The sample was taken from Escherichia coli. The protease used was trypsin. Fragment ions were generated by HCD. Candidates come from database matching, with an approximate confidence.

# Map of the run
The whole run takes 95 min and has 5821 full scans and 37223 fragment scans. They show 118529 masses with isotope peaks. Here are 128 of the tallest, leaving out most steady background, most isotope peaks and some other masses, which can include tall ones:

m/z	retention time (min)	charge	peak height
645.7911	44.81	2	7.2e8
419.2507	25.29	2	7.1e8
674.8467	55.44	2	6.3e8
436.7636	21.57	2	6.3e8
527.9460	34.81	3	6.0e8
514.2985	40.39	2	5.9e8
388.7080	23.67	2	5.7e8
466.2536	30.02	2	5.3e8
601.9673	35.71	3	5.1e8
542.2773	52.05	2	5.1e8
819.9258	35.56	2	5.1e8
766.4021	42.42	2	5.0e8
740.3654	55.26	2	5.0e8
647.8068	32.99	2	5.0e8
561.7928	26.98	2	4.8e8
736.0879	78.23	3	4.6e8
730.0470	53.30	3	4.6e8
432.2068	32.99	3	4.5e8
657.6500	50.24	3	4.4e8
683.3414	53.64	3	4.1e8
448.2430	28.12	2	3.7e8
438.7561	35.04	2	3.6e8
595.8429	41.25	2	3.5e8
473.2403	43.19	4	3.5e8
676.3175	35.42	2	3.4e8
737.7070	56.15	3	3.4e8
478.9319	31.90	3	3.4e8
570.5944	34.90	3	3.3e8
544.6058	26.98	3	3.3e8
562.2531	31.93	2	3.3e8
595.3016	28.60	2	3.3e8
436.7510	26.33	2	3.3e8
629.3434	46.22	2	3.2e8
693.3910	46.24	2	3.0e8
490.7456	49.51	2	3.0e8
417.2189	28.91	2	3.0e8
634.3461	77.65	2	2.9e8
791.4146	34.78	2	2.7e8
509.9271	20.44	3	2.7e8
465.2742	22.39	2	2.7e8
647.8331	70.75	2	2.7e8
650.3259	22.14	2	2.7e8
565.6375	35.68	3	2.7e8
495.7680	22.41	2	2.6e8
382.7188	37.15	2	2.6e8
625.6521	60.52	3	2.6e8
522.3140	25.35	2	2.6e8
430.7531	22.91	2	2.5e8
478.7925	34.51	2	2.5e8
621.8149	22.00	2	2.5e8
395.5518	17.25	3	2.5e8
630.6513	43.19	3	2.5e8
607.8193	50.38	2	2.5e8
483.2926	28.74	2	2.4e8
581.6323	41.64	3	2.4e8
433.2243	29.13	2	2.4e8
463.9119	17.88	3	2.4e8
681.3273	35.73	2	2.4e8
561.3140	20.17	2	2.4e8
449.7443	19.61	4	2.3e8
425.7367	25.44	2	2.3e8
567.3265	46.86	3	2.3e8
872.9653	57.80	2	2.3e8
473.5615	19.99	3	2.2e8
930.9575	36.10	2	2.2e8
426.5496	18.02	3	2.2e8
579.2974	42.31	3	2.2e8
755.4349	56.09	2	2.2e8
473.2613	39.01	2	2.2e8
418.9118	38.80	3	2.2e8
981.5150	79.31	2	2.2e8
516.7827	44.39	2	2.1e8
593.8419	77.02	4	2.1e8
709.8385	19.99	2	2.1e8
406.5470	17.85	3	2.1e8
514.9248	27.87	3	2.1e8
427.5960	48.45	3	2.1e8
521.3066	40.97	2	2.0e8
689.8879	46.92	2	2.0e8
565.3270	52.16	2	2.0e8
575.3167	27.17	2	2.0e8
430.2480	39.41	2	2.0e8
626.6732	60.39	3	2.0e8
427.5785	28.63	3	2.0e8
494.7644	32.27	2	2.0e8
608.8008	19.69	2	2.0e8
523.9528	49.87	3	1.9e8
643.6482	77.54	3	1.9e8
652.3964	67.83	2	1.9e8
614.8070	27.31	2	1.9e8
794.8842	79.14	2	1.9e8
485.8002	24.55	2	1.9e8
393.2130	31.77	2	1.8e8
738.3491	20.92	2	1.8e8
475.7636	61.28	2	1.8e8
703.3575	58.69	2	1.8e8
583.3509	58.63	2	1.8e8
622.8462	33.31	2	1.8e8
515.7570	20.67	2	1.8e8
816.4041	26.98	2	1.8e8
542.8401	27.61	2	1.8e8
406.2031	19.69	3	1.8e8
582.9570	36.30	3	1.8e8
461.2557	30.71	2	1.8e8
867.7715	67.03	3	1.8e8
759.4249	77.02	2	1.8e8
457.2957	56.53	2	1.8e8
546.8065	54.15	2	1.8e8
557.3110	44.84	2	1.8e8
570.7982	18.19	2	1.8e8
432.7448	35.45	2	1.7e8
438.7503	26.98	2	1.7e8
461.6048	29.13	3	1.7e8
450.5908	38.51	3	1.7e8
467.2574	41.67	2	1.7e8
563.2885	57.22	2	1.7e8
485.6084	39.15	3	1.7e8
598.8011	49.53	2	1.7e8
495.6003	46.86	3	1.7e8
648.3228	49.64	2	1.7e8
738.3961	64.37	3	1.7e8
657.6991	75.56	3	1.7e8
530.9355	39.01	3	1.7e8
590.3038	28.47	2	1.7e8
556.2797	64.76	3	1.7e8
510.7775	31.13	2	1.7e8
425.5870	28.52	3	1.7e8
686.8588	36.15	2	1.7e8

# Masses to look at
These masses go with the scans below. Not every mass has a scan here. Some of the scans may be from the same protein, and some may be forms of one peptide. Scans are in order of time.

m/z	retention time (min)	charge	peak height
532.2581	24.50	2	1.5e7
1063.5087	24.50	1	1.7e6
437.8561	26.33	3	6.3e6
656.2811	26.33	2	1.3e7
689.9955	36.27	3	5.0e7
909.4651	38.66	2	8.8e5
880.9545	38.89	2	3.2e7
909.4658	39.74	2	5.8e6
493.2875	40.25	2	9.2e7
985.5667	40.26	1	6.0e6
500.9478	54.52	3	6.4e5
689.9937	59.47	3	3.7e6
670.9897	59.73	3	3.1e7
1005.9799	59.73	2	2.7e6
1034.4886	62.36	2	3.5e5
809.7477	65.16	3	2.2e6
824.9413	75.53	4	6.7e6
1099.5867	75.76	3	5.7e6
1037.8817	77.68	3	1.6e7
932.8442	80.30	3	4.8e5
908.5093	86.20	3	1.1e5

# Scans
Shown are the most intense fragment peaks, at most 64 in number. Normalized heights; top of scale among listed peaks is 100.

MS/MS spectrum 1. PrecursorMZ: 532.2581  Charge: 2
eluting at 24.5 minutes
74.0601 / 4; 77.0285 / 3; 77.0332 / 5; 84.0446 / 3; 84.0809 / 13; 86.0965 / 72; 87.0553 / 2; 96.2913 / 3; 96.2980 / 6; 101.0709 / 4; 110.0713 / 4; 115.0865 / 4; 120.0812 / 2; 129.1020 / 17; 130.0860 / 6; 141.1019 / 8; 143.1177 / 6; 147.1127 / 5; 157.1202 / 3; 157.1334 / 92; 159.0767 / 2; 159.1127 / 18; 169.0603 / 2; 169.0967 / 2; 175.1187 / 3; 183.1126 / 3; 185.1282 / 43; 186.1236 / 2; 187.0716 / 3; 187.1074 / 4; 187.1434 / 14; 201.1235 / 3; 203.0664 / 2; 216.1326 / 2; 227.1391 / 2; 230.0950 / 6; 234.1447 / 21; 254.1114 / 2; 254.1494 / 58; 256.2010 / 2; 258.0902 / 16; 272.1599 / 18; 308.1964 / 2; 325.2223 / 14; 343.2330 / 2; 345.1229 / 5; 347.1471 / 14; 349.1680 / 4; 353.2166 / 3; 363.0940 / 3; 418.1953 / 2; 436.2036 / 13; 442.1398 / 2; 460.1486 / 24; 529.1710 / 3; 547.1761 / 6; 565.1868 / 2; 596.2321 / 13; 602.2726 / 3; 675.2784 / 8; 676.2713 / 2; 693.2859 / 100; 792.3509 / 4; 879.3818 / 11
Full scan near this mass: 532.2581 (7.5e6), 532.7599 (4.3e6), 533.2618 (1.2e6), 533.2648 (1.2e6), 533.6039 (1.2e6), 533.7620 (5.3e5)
Peak assignments: [(84.0809, "immonium K-NH3"), (86.0965, "immonium L/I"), (129.1020, "y1-H2O+"), (130.0860, "y1-NH3+"), (147.1127, "y1+"), (157.1334, "a2+"), (159.1127, "int. SV-CO"), (169.0967, "int. SV-H2O"), (183.1126, "int. LS-H2O"), (185.1282, "b2+"), (187.1074, "int. SV"), (201.1235, "int. LS"), (203.0664, "int. SD"), (216.1326, "y2-H2O+"), (230.0950, "int. PC(+57.02)-CO"), (234.1447, "y2+"), (254.1494, "b3-H2O+"), (258.0902, "int. PC(+57.02)"), (272.1599, "b3+"), (345.1229, "int. PC(+57.02)S"), (347.1471, "y6++"), (349.1680, "y3+"), (353.2166, "b4-H2O+"), (363.0940, "int. C(+57.02)SD"), (418.1953, "y4-H2O+"), (436.2036, "y4+"), (460.1486, "int. PC(+57.02)SD"), (596.2321, "y5+"), (675.2784, "y6-H2O+"), (693.2859, "y6+"), (792.3509, "y7+"), (879.3818, "y8+")]
Hits:
* ALSVPC(+57.02)SDSK [99%]
Source protein: Chaperonin GroEL (groEL, P0A6F7)

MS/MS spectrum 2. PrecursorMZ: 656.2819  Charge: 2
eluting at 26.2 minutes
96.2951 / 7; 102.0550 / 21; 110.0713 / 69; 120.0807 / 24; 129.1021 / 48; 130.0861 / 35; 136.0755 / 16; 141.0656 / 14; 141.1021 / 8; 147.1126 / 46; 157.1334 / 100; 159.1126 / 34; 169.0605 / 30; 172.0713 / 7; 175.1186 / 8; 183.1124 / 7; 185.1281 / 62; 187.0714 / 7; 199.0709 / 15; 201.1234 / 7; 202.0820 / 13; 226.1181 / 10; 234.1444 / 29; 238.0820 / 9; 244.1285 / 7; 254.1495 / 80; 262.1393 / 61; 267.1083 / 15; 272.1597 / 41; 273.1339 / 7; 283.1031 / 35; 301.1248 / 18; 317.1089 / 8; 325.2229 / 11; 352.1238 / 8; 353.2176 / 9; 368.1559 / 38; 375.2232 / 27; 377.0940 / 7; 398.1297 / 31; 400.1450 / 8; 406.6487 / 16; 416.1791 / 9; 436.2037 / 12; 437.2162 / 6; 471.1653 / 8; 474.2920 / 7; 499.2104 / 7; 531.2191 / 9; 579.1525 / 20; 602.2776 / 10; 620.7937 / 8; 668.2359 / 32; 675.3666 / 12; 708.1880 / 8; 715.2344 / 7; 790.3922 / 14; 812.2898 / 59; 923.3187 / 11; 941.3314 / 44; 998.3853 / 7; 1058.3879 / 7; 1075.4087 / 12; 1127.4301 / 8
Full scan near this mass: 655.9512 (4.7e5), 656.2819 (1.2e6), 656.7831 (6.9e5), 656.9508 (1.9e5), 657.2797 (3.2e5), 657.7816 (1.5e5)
Relative to scan 1, the neutral mass is about 248.05 Da heavier. The peaks in common include scan 1's b2+, b3+, y1+, y2+ and y4+. Shifted by that mass, divided by the ion's charge: that scan's y6+ to 941.3314, y6++ to 471.1653, y8+ to 1127.4301.
Peak assignments: [(129.1021, "y1-H2O+"), (130.0861, "y1-NH3+"), (147.1126, "y1+"), (157.1334, "a2+"), (185.1281, "b2+"), (234.1444, "y2+"), (254.1495, "b3-H2O+"), (272.1597, "b3+"), (353.2176, "b4-H2O+"), (436.2037, "y4+"), (471.1653, "y6++"), (923.3187, "y6-H2O+"), (941.3314, "y6+"), (1127.4301, "y8+")]
Hits:
* ALSVPC(+305.07)SDSK [85%]
* another sequence or form [15%]
Source protein: Chaperonin GroEL (groEL, P0A6F7)

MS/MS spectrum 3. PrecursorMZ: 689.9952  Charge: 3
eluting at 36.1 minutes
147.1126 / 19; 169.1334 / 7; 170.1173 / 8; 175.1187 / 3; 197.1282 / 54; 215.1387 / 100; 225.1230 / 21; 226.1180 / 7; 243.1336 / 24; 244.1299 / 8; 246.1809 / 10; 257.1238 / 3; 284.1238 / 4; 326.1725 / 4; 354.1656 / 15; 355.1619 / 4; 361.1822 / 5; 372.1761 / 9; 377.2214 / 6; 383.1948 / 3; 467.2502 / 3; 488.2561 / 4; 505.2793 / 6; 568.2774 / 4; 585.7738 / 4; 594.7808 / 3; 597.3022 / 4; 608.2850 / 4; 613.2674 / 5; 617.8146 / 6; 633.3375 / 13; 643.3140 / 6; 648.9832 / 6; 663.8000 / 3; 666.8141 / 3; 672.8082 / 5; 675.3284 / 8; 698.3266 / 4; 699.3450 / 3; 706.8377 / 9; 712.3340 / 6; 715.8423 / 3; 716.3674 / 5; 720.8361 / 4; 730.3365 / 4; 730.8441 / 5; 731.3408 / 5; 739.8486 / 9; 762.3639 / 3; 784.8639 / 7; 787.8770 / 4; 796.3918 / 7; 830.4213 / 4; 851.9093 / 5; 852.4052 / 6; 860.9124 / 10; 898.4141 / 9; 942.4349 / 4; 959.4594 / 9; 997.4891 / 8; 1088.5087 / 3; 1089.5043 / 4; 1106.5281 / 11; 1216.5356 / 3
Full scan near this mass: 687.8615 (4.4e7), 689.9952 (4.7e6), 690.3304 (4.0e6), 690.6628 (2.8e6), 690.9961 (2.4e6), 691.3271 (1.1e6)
Peak assignments: [(147.1126, "y1+"), (215.1387, "a2+"), (225.1230, "b2-H2O+"), (243.1336, "b2+"), (246.1809, "y2+"), (257.1238, "int. GAQ"), (354.1656, "b3-H2O+"), (372.1761, "b3+"), (377.2214, "y3+"), (467.2502, "b4-H2O+"), (488.2561, "y4-NH3+"), (505.2793, "y4+"), (633.3375, "y6+")]
Hits:
* EIELEDK(+57.02)FENMGAQMVK [10%]
* EIELEDKFENM(+57.02)GAQMVK [10%]
* EIELED(+57.02)KFENMGAQMVK [5%]
* EIELEDKFE(+57.02)NMGAQMVK [5%]
* another sequence or form [70%]
The doubt is over which residue is modified.
Source protein: Chaperonin GroEL (groEL, P0A6F7), if the peptide is right

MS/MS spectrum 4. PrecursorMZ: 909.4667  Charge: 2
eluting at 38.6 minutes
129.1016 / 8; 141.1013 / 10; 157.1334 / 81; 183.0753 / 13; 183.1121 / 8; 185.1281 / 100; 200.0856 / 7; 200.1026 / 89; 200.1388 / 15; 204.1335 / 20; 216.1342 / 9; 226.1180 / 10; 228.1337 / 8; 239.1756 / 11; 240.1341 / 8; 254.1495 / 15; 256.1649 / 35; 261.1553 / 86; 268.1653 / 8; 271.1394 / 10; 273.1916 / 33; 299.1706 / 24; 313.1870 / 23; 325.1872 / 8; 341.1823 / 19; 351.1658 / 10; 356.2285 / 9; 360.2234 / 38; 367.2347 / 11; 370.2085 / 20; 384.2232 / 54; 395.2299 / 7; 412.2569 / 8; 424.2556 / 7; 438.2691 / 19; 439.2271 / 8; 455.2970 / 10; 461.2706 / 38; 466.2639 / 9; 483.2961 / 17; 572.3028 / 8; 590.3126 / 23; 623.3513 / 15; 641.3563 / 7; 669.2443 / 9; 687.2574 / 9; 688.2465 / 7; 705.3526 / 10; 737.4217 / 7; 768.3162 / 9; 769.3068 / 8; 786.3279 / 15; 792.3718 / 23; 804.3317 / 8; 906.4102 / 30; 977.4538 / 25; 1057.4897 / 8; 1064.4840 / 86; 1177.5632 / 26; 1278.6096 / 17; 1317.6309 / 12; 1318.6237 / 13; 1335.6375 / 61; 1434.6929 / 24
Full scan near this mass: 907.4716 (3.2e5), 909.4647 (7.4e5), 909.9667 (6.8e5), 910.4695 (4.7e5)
Peak assignments: none
Hits: unknown

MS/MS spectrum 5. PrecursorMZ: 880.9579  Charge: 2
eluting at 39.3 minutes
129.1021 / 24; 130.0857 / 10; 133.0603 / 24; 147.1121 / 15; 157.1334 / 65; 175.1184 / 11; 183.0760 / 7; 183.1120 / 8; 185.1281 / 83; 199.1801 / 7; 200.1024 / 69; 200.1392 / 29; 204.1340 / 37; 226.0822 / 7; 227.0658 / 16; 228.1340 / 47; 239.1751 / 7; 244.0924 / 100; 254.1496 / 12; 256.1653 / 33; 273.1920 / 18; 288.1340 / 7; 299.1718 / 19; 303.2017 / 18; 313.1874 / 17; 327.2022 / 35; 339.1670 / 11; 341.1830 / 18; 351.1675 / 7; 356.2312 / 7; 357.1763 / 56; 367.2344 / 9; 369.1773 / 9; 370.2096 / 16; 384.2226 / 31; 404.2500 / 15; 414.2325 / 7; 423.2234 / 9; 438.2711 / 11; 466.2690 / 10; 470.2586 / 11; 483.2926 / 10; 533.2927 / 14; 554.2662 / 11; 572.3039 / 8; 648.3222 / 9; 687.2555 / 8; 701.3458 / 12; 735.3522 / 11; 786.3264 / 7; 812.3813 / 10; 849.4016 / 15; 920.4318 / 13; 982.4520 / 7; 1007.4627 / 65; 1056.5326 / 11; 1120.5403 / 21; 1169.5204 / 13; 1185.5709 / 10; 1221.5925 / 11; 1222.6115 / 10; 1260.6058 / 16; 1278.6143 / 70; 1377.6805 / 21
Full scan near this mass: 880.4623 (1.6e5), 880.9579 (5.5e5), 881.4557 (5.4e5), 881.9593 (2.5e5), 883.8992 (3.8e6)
Peak assignments: [(129.1021, "y1-H2O+"), (130.0857, "y1-NH3+"), (147.1121, "y1+"), (157.1334, "a2+"), (185.1281, "b2+"), (200.1024, "int. AQ"), (200.1392, "int. QV-CO"), (204.1340, "y2+"), (228.1340, "int. QV"), (256.1653, "b3+"), (299.1718, "int. AQV"), (303.2017, "y3+"), (313.1874, "int. IAQ"), (356.2312, "a4+"), (384.2226, "b4+"), (404.2500, "y4+"), (466.2690, "b5-NH3+"), (483.2926, "b5+"), (533.2927, "y5+"), (648.3222, "y6+"), (735.3522, "y7+"), (849.4016, "y8+"), (920.4318, "y9+"), (1007.4627, "y10+"), (1120.5403, "y11+"), (1221.5925, "y12+"), (1260.6058, "y13-H2O+"), (1278.6143, "y13+"), (1377.6805, "y14+")]
Hits:
* AIAQVGTISANSDETVGK [99%]
Source protein: Chaperonin GroEL (groEL, P0A6F7)

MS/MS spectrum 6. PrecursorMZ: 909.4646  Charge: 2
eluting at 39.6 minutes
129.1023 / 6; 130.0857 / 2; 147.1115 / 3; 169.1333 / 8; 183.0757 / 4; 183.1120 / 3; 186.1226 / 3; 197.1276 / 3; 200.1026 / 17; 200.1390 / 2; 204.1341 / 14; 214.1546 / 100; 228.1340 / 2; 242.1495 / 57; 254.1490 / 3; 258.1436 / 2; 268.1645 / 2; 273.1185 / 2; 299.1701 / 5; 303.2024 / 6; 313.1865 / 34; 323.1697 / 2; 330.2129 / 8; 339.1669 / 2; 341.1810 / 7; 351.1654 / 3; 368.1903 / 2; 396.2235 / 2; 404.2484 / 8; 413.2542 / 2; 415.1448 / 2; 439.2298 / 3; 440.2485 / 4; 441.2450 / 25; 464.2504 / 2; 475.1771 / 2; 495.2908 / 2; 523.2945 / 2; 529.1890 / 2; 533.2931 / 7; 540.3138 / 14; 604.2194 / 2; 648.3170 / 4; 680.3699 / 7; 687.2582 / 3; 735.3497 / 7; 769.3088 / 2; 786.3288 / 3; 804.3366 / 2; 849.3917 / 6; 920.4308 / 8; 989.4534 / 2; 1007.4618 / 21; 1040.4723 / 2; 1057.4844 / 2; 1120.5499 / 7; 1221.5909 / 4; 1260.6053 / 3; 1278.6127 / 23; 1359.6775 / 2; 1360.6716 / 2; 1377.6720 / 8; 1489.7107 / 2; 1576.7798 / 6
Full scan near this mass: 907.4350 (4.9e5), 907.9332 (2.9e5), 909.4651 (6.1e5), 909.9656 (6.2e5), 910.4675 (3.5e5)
Relative to scan 5, this peptide measures about 57.01 Da heavier. Recurring here: that scan's y7+, y8+, y9+, y10+, y11+, y12+, y13+ and y14+. Shifted by that mass: scan 5's b3+ to 313.1865, b4+ to 441.2450, b5+ to 540.3138.
Peak assignments: [(129.1023, "y1-H2O+"), (130.0857, "y1-NH3+"), (147.1115, "y1+"), (186.1226, "y2-H2O+"), (200.1026, "int. AQ"), (200.1390, "int. QV-CO"), (204.1341, "y2+"), (214.1546, "a2+"), (228.1340, "int. QV"), (242.1495, "b2+"), (258.1436, "int. VGT"), (273.1185, "int. SAN"), (299.1701, "int. AQV"), (303.2024, "y3+"), (313.1865, "b3+"), (404.2484, "y4+"), (441.2450, "b4+"), (533.2931, "y5+"), (540.3138, "b5+"), (648.3170, "y6+"), (680.3699, "b7-H2O+"), (735.3497, "y7+"), (849.3917, "y8+"), (920.4308, "y9+"), (989.4534, "y10-H2O+"), (1007.4618, "y10+"), (1120.5499, "y11+"), (1221.5909, "y12+"), (1260.6053, "y13-H2O+"), (1278.6127, "y13+"), (1359.6775, "y14-H2O+"), (1360.6716, "y14-H2O+ isotope"), (1377.6720, "y14+"), (1576.7798, "y16+")]
Hits:
* (+57.02)-AIAQVGTISANSDETVGK [70%]
* another sequence or form [30%]
Source protein: Chaperonin GroEL (groEL, P0A6F7), if the peptide is right

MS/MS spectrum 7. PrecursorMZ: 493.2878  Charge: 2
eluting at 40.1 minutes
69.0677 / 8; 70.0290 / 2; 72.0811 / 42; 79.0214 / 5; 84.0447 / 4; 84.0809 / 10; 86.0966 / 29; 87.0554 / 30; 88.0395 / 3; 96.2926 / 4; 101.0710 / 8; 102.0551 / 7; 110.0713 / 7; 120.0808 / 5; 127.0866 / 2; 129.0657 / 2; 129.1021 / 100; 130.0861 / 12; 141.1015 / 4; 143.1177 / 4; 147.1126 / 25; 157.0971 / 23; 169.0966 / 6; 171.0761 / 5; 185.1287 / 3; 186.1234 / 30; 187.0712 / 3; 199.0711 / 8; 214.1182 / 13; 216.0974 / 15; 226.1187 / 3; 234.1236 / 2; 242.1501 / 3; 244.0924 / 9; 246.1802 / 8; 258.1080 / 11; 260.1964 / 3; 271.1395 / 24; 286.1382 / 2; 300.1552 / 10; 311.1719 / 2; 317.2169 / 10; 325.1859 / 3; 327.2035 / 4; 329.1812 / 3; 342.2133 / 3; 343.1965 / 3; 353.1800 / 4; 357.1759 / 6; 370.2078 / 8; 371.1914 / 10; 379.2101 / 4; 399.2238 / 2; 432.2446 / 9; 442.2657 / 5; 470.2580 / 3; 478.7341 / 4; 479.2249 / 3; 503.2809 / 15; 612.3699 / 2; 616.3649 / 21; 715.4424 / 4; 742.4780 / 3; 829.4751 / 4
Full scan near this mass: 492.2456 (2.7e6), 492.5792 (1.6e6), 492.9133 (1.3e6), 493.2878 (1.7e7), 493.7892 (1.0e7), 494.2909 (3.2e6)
Peak assignments: [(72.0811, "immonium V"), (84.0809, "immonium K-NH3"), (86.0966, "immonium L/I"), (87.0554, "immonium N"), (88.0395, "immonium D"), (129.1021, "a2+"), (130.0861, "y1-NH3+"), (147.1126, "y1+"), (157.0971, "b2+"), (185.1287, "int. LA"), (186.1234, "int. VN-CO"), (187.0712, "int. AD"), (214.1182, "int. VN"), (246.1802, "y2+"), (258.1080, "int. ADA"), (271.1395, "b3+"), (286.1382, "int. DAV"), (300.1552, "int. LAD"), (317.2169, "y3+"), (327.2035, "int. NVL"), (342.2133, "a4+"), (353.1800, "b4-NH3+"), (357.1759, "int. ADAV"), (370.2078, "b4+"), (371.1914, "int. LADA"), (399.2238, "int. VLAD"), (432.2446, "y4+"), (503.2809, "y5+"), (616.3649, "y6+"), (829.4751, "y8+")]
Hits:
* GVNVLADAVK [99%]
Source protein: Chaperonin GroEL (groEL, P0A6F7)

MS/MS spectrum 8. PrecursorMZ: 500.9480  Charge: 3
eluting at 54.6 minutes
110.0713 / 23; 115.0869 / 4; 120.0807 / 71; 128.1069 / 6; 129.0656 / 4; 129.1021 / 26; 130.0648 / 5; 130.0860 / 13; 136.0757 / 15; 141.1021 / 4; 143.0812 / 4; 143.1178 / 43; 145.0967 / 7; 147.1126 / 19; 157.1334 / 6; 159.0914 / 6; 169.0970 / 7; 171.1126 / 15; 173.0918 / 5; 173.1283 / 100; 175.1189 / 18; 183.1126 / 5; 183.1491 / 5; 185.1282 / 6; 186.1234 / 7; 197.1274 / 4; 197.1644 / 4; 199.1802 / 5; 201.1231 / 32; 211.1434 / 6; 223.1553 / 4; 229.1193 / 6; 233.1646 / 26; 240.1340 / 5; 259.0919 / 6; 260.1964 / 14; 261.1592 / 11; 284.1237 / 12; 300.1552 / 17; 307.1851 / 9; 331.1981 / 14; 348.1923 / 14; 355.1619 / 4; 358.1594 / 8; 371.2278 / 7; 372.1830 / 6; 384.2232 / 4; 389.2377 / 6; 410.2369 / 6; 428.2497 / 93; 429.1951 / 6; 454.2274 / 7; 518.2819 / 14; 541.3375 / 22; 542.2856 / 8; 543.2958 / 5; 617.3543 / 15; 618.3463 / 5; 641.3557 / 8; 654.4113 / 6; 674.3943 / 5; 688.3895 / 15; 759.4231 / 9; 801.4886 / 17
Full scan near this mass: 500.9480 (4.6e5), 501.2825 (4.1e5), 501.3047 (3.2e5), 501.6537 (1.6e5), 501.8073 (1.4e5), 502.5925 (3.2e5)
Peak assignments: [(129.1021, "y1-H2O+"), (130.0860, "y1-NH3+"), (147.1126, "y1+"), (260.1964, "y2+"), (371.2278, "y3-H2O+"), (389.2377, "y3+"), (454.2274, "b4-NH3+"), (518.2819, "y4+"), (542.2856, "b5+"), (617.3543, "y5+"), (641.3557, "b6+"), (688.3895, "y6+"), (759.4231, "y7+")]
Hits:
* (+57.02)-GIDKAVTAAVEELK [40%]
* GIDK(+57.02)AVTAAVEELK [20%]
* GID(+57.02)KAVTAAVEELK [10%]
* another sequence or form [30%]
The doubt is over which residue is modified.
Source protein: Chaperonin GroEL (groEL, P0A6F7), if the peptide is right

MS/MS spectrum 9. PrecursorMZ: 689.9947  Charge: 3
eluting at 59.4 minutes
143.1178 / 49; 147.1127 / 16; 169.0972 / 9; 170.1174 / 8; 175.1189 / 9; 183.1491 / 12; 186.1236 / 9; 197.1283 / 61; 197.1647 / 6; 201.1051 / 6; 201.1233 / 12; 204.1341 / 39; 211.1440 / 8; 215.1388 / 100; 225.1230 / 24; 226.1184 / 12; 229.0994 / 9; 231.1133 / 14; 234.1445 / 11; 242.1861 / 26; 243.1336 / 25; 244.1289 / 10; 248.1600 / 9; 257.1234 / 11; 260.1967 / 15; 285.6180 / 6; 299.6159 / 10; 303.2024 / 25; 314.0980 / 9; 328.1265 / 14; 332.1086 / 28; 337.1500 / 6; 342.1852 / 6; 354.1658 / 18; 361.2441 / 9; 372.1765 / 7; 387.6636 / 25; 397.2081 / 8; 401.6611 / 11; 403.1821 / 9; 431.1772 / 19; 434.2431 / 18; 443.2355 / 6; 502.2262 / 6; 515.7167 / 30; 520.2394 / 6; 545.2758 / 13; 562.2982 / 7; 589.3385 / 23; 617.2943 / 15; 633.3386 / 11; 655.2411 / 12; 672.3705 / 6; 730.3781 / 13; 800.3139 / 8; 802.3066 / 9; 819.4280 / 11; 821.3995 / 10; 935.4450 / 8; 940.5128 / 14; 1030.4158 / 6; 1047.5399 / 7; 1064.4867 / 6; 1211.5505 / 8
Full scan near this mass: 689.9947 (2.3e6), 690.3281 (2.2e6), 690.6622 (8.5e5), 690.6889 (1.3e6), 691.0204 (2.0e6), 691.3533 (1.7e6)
Peak assignments: [(186.1236, "y1-H2O+"), (204.1341, "y1+"), (215.1388, "a2+"), (225.1230, "b2-H2O+"), (243.1336, "b2+"), (257.1234, "int. GAQ"), (303.2024, "y2+"), (354.1658, "b3-H2O+"), (372.1765, "b3+"), (434.2431, "y3+"), (520.2394, "int. EDKF"), (545.2758, "y4-NH3+"), (562.2982, "y4+"), (633.3386, "y5+"), (821.3995, "y7+"), (935.4450, "y8+"), (1064.4867, "y9+"), (1211.5505, "y10+")]
Hits:
* EIELEDKFENMGAQMVK(+57.02) [75%]
* another sequence or form [25%]
Source protein: Chaperonin GroEL (groEL, P0A6F7), if the peptide is right

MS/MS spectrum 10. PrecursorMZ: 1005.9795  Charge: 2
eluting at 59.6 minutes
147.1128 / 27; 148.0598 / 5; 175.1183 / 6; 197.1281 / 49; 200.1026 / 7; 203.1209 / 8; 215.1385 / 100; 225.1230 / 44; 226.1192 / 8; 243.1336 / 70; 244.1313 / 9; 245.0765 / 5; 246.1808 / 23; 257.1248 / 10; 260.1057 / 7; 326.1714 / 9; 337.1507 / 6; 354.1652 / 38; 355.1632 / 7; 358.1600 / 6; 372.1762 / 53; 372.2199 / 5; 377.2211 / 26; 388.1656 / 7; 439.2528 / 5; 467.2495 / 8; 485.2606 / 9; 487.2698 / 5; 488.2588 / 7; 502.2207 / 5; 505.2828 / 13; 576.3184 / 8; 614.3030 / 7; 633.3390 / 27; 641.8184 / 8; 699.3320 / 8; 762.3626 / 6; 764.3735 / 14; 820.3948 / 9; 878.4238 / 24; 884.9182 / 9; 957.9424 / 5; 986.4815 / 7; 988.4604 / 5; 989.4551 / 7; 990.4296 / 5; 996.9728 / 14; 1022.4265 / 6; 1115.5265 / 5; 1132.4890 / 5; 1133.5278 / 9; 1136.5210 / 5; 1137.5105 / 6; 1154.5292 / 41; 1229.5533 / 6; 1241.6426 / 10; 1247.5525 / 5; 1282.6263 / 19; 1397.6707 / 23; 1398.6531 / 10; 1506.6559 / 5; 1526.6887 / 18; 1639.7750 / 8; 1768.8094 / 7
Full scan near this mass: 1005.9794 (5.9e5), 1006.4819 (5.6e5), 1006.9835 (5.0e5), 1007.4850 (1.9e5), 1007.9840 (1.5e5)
Peak assignments: [(147.1128, "y1+"), (200.1026, "int. AQ"), (215.1385, "a2+"), (225.1230, "b2-H2O+"), (243.1336, "b2+"), (244.1313, "int. DK"), (245.0765, "int. ED"), (246.1808, "y2+"), (257.1248, "int. GAQ"), (260.1057, "int. QM"), (354.1652, "b3-H2O+"), (358.1600, "int. LED"), (372.1762, "b3+"), (377.2211, "y3+"), (388.1656, "int. MGAQ"), (467.2495, "b4-H2O+"), (485.2606, "b4+"), (487.2698, "y4-H2O+"), (488.2588, "y4-NH3+"), (505.2828, "y4+"), (576.3184, "y5+"), (614.3030, "b5+"), (633.3390, "y6+"), (641.8184, "y11++"), (699.3320, "y12++"), (764.3735, "y7+"), (820.3948, "y14++"), (878.4238, "y8+"), (884.9182, "y15++"), (986.4815, "b8-H2O+"), (989.4551, "y9-H2O+"), (990.4296, "y9-NH3+"), (996.9728, "prec-H2O++"), (1115.5265, "b9-H2O+"), (1133.5278, "b9+"), (1136.5210, "y10-H2O+"), (1137.5105, "y10-NH3+"), (1154.5292, "y10+"), (1229.5533, "b10-H2O+"), (1282.6263, "y11+"), (1397.6707, "y12+"), (1526.6887, "y13+"), (1639.7750, "y14+"), (1768.8094, "y15+")]
Hits:
* EIELEDKFENMGAQMVK [99%]
Source protein: Chaperonin GroEL (groEL, P0A6F7)

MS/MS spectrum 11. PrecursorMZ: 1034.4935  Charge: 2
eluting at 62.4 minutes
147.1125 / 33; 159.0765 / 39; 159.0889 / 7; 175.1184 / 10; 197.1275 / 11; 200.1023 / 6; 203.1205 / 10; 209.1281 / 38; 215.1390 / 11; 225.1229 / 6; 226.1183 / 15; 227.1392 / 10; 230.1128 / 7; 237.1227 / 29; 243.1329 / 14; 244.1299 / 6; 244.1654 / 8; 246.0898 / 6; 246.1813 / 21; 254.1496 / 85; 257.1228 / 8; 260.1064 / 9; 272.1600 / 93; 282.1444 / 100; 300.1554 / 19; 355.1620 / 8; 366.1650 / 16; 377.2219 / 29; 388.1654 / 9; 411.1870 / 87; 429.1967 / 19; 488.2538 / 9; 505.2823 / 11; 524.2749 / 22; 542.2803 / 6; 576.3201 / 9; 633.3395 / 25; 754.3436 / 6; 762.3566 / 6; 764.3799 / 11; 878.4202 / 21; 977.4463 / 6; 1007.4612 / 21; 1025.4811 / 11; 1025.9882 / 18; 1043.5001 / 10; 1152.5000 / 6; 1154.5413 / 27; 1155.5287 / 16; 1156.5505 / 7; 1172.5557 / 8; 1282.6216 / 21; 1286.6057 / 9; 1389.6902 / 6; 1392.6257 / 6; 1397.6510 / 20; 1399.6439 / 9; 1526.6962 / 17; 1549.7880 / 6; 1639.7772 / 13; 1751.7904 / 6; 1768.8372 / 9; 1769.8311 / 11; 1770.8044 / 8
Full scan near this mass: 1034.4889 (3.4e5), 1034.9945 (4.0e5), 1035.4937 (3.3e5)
Peak assignments: [(147.1125, "y1+"), (159.0765, "a1+"), (200.1023, "int. AQ"), (215.1390, "int. IE-CO"), (225.1229, "int. IE-H2O"), (243.1329, "int. IE"), (244.1299, "int. DK"), (246.0898, "int. NM"), (246.1813, "y2+"), (257.1228, "int. GAQ"), (260.1064, "int. QM"), (272.1600, "a2+"), (282.1444, "b2-H2O+"), (300.1554, "b2+"), (377.2219, "y3+"), (388.1654, "int. MGAQ"), (411.1870, "b3-H2O+"), (429.1967, "b3+"), (488.2538, "y4-NH3+"), (505.2823, "y4+"), (524.2749, "b4-H2O+"), (542.2803, "b4+"), (576.3201, "y5+"), (633.3395, "y6+"), (764.3799, "y7+"), (878.4202, "y8+"), (1007.4612, "y9+"), (1025.4811, "prec-H2O++"), (1025.9882, "prec-NH3++"), (1043.5001, "b8-H2O+"), (1154.5413, "y10+"), (1172.5557, "b9-H2O+"), (1282.6216, "y11+"), (1286.6057, "b10-H2O+"), (1397.6510, "y12+"), (1526.6962, "y13+"), (1639.7772, "y14+"), (1751.7904, "y15-NH3+"), (1768.8372, "y15+"), (1769.8311, "y15+ isotope")]
Hits:
* E(+57.02)IELEDKFENMGAQMVK [25%]
* (+57.02)-EIELEDKFENMGAQMVK [20%]
* EIE(+57.02)LEDKFENMGAQMVK [5%]
* another sequence or form [50%]
The doubt is over which residue is modified.
Source protein: Chaperonin GroEL (groEL, P0A6F7), if the peptide is right

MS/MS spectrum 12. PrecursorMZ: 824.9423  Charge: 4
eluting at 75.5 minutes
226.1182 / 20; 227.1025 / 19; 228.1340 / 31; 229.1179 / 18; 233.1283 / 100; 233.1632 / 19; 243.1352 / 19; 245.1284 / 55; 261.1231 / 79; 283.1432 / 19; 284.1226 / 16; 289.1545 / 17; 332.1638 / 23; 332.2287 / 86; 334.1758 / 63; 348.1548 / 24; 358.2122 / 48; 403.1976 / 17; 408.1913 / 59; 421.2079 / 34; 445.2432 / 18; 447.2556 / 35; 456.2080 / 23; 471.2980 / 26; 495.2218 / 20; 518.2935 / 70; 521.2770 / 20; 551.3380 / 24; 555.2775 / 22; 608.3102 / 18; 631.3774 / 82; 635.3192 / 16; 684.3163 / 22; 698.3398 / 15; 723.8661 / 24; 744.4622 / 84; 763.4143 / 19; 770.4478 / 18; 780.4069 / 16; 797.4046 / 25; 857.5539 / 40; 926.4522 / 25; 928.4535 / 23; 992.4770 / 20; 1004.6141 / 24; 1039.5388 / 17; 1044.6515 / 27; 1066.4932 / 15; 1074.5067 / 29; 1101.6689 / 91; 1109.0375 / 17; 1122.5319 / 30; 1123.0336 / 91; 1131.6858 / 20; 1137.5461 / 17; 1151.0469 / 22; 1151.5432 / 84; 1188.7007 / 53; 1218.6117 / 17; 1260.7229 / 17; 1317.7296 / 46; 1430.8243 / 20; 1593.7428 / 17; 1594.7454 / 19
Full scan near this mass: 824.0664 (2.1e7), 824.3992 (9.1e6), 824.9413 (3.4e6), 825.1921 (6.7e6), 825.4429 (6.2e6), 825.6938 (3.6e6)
Peak assignments: [(228.1340, "int. GAV"), (332.2287, "y2+"), (334.1758, "b3+"), (348.1548, "int. SPY"), (358.2122, "int. PFI"), (403.1976, "b4-H2O+"), (408.1913, "int. PYF"), (421.2079, "b4+"), (445.2432, "int. SPFI"), (447.2556, "y3+"), (456.2080, "int. PETGA"), (471.2980, "int. PFIL"), (495.2218, "int. SPYF"), (518.2935, "y4+"), (521.2770, "int. PYFI"), (551.3380, "y9++"), (555.2775, "int. PETGAV"), (631.3774, "y5+"), (635.3192, "int. PYFIN"), (744.4622, "y6+"), (763.4143, "int. PYFINK"), (857.5539, "y7+"), (1004.6141, "y8+"), (1101.6689, "y9+"), (1188.7007, "y10+"), (1317.7296, "y11+"), (1430.8243, "y12+")]
Hits:
* GYLSPYFINKPETGAVELESPFILLADK(+57.02)K [35%]
* another sequence or form [65%]
Source protein: Chaperonin GroEL (groEL, P0A6F7), if the peptide is right

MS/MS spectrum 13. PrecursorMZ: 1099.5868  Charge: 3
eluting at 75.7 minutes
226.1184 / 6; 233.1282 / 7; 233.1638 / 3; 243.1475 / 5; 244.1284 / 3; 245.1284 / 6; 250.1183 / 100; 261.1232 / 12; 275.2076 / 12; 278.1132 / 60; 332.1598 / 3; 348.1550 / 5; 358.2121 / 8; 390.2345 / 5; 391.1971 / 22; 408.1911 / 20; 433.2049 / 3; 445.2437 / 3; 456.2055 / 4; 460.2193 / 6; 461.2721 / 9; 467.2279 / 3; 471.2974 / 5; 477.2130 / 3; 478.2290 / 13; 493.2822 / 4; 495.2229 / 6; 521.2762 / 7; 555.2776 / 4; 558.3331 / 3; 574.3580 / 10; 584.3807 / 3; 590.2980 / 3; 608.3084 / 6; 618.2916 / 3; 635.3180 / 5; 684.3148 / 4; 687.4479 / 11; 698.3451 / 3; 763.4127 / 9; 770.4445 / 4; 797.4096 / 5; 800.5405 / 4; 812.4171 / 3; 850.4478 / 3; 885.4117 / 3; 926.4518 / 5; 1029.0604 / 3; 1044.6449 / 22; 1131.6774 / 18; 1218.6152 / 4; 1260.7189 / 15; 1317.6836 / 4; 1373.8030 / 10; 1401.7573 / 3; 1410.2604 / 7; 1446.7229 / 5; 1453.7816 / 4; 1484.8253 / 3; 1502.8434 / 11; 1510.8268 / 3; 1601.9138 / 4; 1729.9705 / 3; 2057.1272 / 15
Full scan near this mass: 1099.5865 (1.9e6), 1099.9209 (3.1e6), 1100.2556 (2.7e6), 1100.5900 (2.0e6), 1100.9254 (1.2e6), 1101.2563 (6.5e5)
Peak assignments: [(233.1282, "int. PY-CO"), (244.1284, "int. DK"), (245.1284, "int. PF"), (250.1183, "a2+"), (261.1232, "int. PY"), (275.2076, "y2+"), (278.1132, "b2+"), (332.1598, "int. SPF"), (348.1550, "int. SPY"), (358.2121, "int. PFI"), (390.2345, "y3+"), (391.1971, "b3+"), (408.1911, "int. PYF"), (445.2437, "int. SPFI"), (456.2055, "int. PETGA"), (460.2193, "b4-H2O+"), (461.2721, "y4+"), (471.2974, "int. PFIL"), (478.2290, "b4+"), (495.2229, "int. SPYF"), (521.2762, "int. PYFI"), (555.2776, "int. PETGAV"), (574.3580, "y5+"), (584.3807, "int. PFILL"), (635.3180, "int. PYFIN"), (763.4127, "int. PYFINK"), (885.4117, "b7+"), (1029.0604, "y19++"), (1044.6449, "y9+"), (1131.6774, "y10+"), (1260.7189, "y11+"), (1373.8030, "y12+"), (1401.7573, "y25-NH3++"), (1410.2604, "y25++"), (1453.7816, "y26++"), (1484.8253, "y13-H2O+"), (1502.8434, "y13+"), (1601.9138, "y14+"), (1729.9705, "y16+"), (2057.1272, "y19+")]
Hits:
* (+57.02)-GYLSPYFINKPETGAVELESPFILLADKK [75%]
* another sequence or form [25%]
Source protein: Chaperonin GroEL (groEL, P0A6F7), if the peptide is right

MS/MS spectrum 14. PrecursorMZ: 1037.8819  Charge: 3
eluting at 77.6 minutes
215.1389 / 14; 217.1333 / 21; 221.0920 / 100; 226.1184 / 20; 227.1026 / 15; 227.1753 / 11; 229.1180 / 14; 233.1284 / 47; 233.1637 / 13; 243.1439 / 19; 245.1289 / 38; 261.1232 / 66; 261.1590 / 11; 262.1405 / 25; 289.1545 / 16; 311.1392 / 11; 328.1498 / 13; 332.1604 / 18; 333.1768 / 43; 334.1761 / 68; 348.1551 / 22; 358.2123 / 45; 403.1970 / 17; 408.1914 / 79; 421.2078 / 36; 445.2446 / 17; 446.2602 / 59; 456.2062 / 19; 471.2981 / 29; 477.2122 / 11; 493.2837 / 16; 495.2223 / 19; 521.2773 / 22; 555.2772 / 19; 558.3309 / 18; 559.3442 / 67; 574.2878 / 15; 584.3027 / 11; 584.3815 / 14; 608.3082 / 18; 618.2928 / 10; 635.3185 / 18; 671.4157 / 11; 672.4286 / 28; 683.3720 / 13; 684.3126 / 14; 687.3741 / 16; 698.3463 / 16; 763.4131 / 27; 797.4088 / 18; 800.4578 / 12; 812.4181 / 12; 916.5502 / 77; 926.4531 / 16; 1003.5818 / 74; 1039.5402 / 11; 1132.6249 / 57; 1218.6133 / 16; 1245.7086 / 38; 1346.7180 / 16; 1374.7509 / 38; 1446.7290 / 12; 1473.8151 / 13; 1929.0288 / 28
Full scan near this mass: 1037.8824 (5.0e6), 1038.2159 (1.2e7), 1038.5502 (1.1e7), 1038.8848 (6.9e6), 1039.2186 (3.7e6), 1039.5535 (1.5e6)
Peak assignments: [(217.1333, "int. PF-CO"), (221.0920, "b2+"), (227.1026, "int. PE"), (227.1753, "int. IL"), (229.1180, "int. VE"), (233.1284, "int. PY-CO"), (233.1637, "int. FI-CO"), (243.1439, "int. NK"), (245.1289, "int. PF"), (261.1232, "int. PY"), (261.1590, "int. FI"), (262.1405, "y2+"), (311.1392, "int. YF"), (328.1498, "int. PET"), (332.1604, "int. SPF"), (333.1768, "y3+"), (334.1761, "b3+"), (348.1551, "int. SPY"), (358.2123, "int. PFI"), (403.1970, "b4-H2O+"), (408.1914, "int. PYF"), (421.2078, "b4+"), (445.2446, "int. SPFI"), (446.2602, "y4+"), (456.2062, "int. PETGA"), (471.2981, "int. PFIL"), (495.2223, "int. SPYF"), (521.2773, "int. PYFI"), (555.2772, "int. PETGAV"), (559.3442, "y5+"), (584.3815, "int. PFILL"), (635.3185, "int. PYFIN"), (672.4286, "y6+"), (763.4131, "int. PYFINK"), (916.5502, "y8+"), (1003.5818, "y9+"), (1132.6249, "y10+"), (1245.7086, "y11+"), (1374.7509, "y12+"), (1473.8151, "y13+"), (1929.0288, "y18+")]
Hits:
* GYLSPYFINKPETGAVELESPFILLADK [99%]
Source protein: Chaperonin GroEL (groEL, P0A6F7)

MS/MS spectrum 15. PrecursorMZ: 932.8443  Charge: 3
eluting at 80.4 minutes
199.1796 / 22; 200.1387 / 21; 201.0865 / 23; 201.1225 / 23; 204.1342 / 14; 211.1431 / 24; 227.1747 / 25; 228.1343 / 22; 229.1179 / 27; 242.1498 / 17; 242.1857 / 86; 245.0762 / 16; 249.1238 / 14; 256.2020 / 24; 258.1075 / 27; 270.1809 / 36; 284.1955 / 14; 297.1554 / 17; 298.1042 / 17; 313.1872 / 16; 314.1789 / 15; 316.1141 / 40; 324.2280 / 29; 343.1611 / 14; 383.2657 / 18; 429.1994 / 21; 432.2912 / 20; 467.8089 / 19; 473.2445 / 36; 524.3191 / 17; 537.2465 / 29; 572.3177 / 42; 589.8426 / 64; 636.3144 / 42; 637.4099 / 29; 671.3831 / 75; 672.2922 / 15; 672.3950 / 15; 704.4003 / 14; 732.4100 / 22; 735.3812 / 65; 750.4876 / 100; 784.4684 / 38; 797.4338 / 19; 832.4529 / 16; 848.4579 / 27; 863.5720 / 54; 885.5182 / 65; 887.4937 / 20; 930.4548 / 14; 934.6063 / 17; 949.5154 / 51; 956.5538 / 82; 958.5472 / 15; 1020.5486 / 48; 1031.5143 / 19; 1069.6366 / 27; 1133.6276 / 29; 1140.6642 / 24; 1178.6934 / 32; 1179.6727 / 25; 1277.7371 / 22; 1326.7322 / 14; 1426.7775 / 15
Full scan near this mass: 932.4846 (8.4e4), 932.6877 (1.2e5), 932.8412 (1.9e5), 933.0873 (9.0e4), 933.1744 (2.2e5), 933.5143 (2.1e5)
Peak assignments: [(258.1075, "int. GEA"), (297.1554, "b3-NH3+"), (298.1042, "int. AED-H2O"), (313.1872, "int. VVN"), (314.1789, "b3+"), (316.1141, "int. AED"), (324.2280, "int. PLL"), (429.1994, "int. IAED"), (432.2912, "b8++"), (467.8089, "b9++"), (473.2445, "y4-CH4SO+"), (524.3191, "b5+"), (537.2465, "y4+"), (572.3177, "y5-CH4SO+"), (589.8426, "b11++"), (636.3144, "y5+"), (637.4099, "b6+"), (671.3831, "y6-CH4SO+"), (732.4100, "b14++"), (735.3812, "y6+"), (750.4876, "b7+"), (784.4684, "y7-CH4SO+"), (832.4529, "b16++"), (848.4579, "y7+"), (863.5720, "b8+"), (885.5182, "y8-CH4SO+"), (934.6063, "b9+"), (949.5154, "y8+"), (956.5538, "y9-CH4SO+"), (1020.5486, "y9+"), (1069.6366, "y10-CH4SO+"), (1133.6276, "y10+"), (1178.6934, "b11+"), (1277.7371, "b12+"), (1326.7322, "y13-CH4SO+")]
Hits:
* (+57.02)-AGKPLLIIAEDVEGEALATLVVNTM(+15.99)R [50%]
* AGK(+57.02)PLLIIAEDVEGEALATLVVNTM(+15.99)R [15%]
* another sequence or form [35%]
The doubt is over which residue is modified.
Source protein: Chaperonin GroEL (groEL, P0A6F7), if the peptide is right

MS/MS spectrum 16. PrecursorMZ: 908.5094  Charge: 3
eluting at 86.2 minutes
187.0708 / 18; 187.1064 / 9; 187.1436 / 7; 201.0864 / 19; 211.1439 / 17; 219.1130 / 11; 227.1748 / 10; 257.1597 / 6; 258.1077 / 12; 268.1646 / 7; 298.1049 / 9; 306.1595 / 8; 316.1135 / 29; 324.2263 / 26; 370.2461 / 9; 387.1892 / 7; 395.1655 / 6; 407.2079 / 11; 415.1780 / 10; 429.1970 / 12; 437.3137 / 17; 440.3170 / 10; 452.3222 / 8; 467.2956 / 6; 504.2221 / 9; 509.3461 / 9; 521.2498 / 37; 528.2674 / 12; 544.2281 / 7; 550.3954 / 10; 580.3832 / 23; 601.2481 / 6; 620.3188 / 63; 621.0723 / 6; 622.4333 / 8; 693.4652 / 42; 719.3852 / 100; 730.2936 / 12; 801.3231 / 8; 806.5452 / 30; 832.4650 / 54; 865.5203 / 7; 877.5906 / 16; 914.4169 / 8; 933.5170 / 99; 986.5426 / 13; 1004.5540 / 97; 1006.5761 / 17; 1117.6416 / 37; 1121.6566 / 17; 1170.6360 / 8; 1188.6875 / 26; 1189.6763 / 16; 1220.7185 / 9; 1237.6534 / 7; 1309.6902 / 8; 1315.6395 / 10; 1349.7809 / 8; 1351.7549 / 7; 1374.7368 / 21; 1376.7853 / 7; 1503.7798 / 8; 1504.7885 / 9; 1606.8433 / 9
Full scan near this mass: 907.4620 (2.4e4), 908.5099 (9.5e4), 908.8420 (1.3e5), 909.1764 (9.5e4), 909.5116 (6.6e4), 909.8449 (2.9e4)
Peak assignments: [(187.0708, "int. EG"), (201.0864, "int. AE"), (211.1439, "int. PL"), (227.1748, "int. LL"), (257.1597, "b3+"), (258.1077, "int. GEA"), (298.1049, "int. AED-H2O"), (306.1595, "y2+"), (316.1135, "int. AED"), (324.2263, "int. PLL"), (407.2079, "y3+"), (429.1970, "int. IAED"), (437.3137, "int. PLLI"), (452.3222, "int. KPLL"), (467.2956, "b5+"), (504.2221, "y4-NH3+"), (521.2498, "y4+"), (550.3954, "int. PLLII"), (580.3832, "b6+"), (620.3188, "y5+"), (693.4652, "b7+"), (719.3852, "y6+"), (806.5452, "b8+"), (832.4650, "y7+"), (877.5906, "b9+"), (933.5170, "y8+"), (986.5426, "y9-H2O+"), (1004.5540, "y9+"), (1117.6416, "y10+"), (1121.6566, "b11+"), (1188.6875, "y11+"), (1220.7185, "b12+"), (1349.7809, "b13+"), (1374.7368, "y13+"), (1503.7798, "y14+"), (1504.7885, "y14+ isotope"), (1606.8433, "b16+")]
Hits:
* AGKPLLIIAEDVEGEALATLVVNTMR [99%]
Source protein: Chaperonin GroEL (groEL, P0A6F7)

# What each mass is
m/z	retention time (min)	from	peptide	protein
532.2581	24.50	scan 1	ALSVPC(+57.02)SDSK	groEL
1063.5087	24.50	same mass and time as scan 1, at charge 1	ALSVPC(+57.02)SDSK	groEL
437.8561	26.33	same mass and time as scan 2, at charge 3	ALSVPC(+305.07)SDSK	groEL
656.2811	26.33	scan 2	ALSVPC(+305.07)SDSK	groEL
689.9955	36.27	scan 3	EIELEDK(+57.02)FENMGAQMVK (only a guess)	groEL, if the peptide is right
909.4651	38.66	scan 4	unknown	-
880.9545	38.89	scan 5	AIAQVGTISANSDETVGK	groEL
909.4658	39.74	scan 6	(+57.02)-AIAQVGTISANSDETVGK (uncertain)	groEL, if the peptide is right
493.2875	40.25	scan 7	GVNVLADAVK	groEL
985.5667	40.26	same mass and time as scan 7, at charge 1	GVNVLADAVK	groEL
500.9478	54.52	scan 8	(+57.02)-GIDKAVTAAVEELK (only a guess)	groEL, if the peptide is right
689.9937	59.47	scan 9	EIELEDKFENMGAQMVK(+57.02) (uncertain)	groEL, if the peptide is right
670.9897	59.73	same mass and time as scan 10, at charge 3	EIELEDKFENMGAQMVK	groEL
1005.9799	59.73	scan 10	EIELEDKFENMGAQMVK	groEL
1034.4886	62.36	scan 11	E(+57.02)IELEDKFENMGAQMVK (only a guess)	groEL, if the peptide is right
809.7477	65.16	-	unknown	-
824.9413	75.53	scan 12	GYLSPYFINKPETGAVELESPFILLADK(+57.02)K (only a guess)	groEL, if the peptide is right
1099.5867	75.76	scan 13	(+57.02)-GYLSPYFINKPETGAVELESPFILLADKK (uncertain)	groEL, if the peptide is right
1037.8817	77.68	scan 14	GYLSPYFINKPETGAVELESPFILLADK	groEL
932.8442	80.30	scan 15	(+57.02)-AGKPLLIIAEDVEGEALATLVVNTM(+15.99)R (only a guess)	groEL, if the peptide is right
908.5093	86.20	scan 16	AGKPLLIIAEDVEGEALATLVVNTMR	groEL

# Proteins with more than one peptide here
- Scans 1, 2, 5, 7, 10, 14 and 16: 6 peptides of Chaperonin GroEL (groEL, P0A6F7). These scans cover residues 19-28, 59-75, 133-160, 198-225 and 243-268 of its 548 residues. Scans 3, 6, 8, 9, 11, 12, 13 and 15 may belong here too.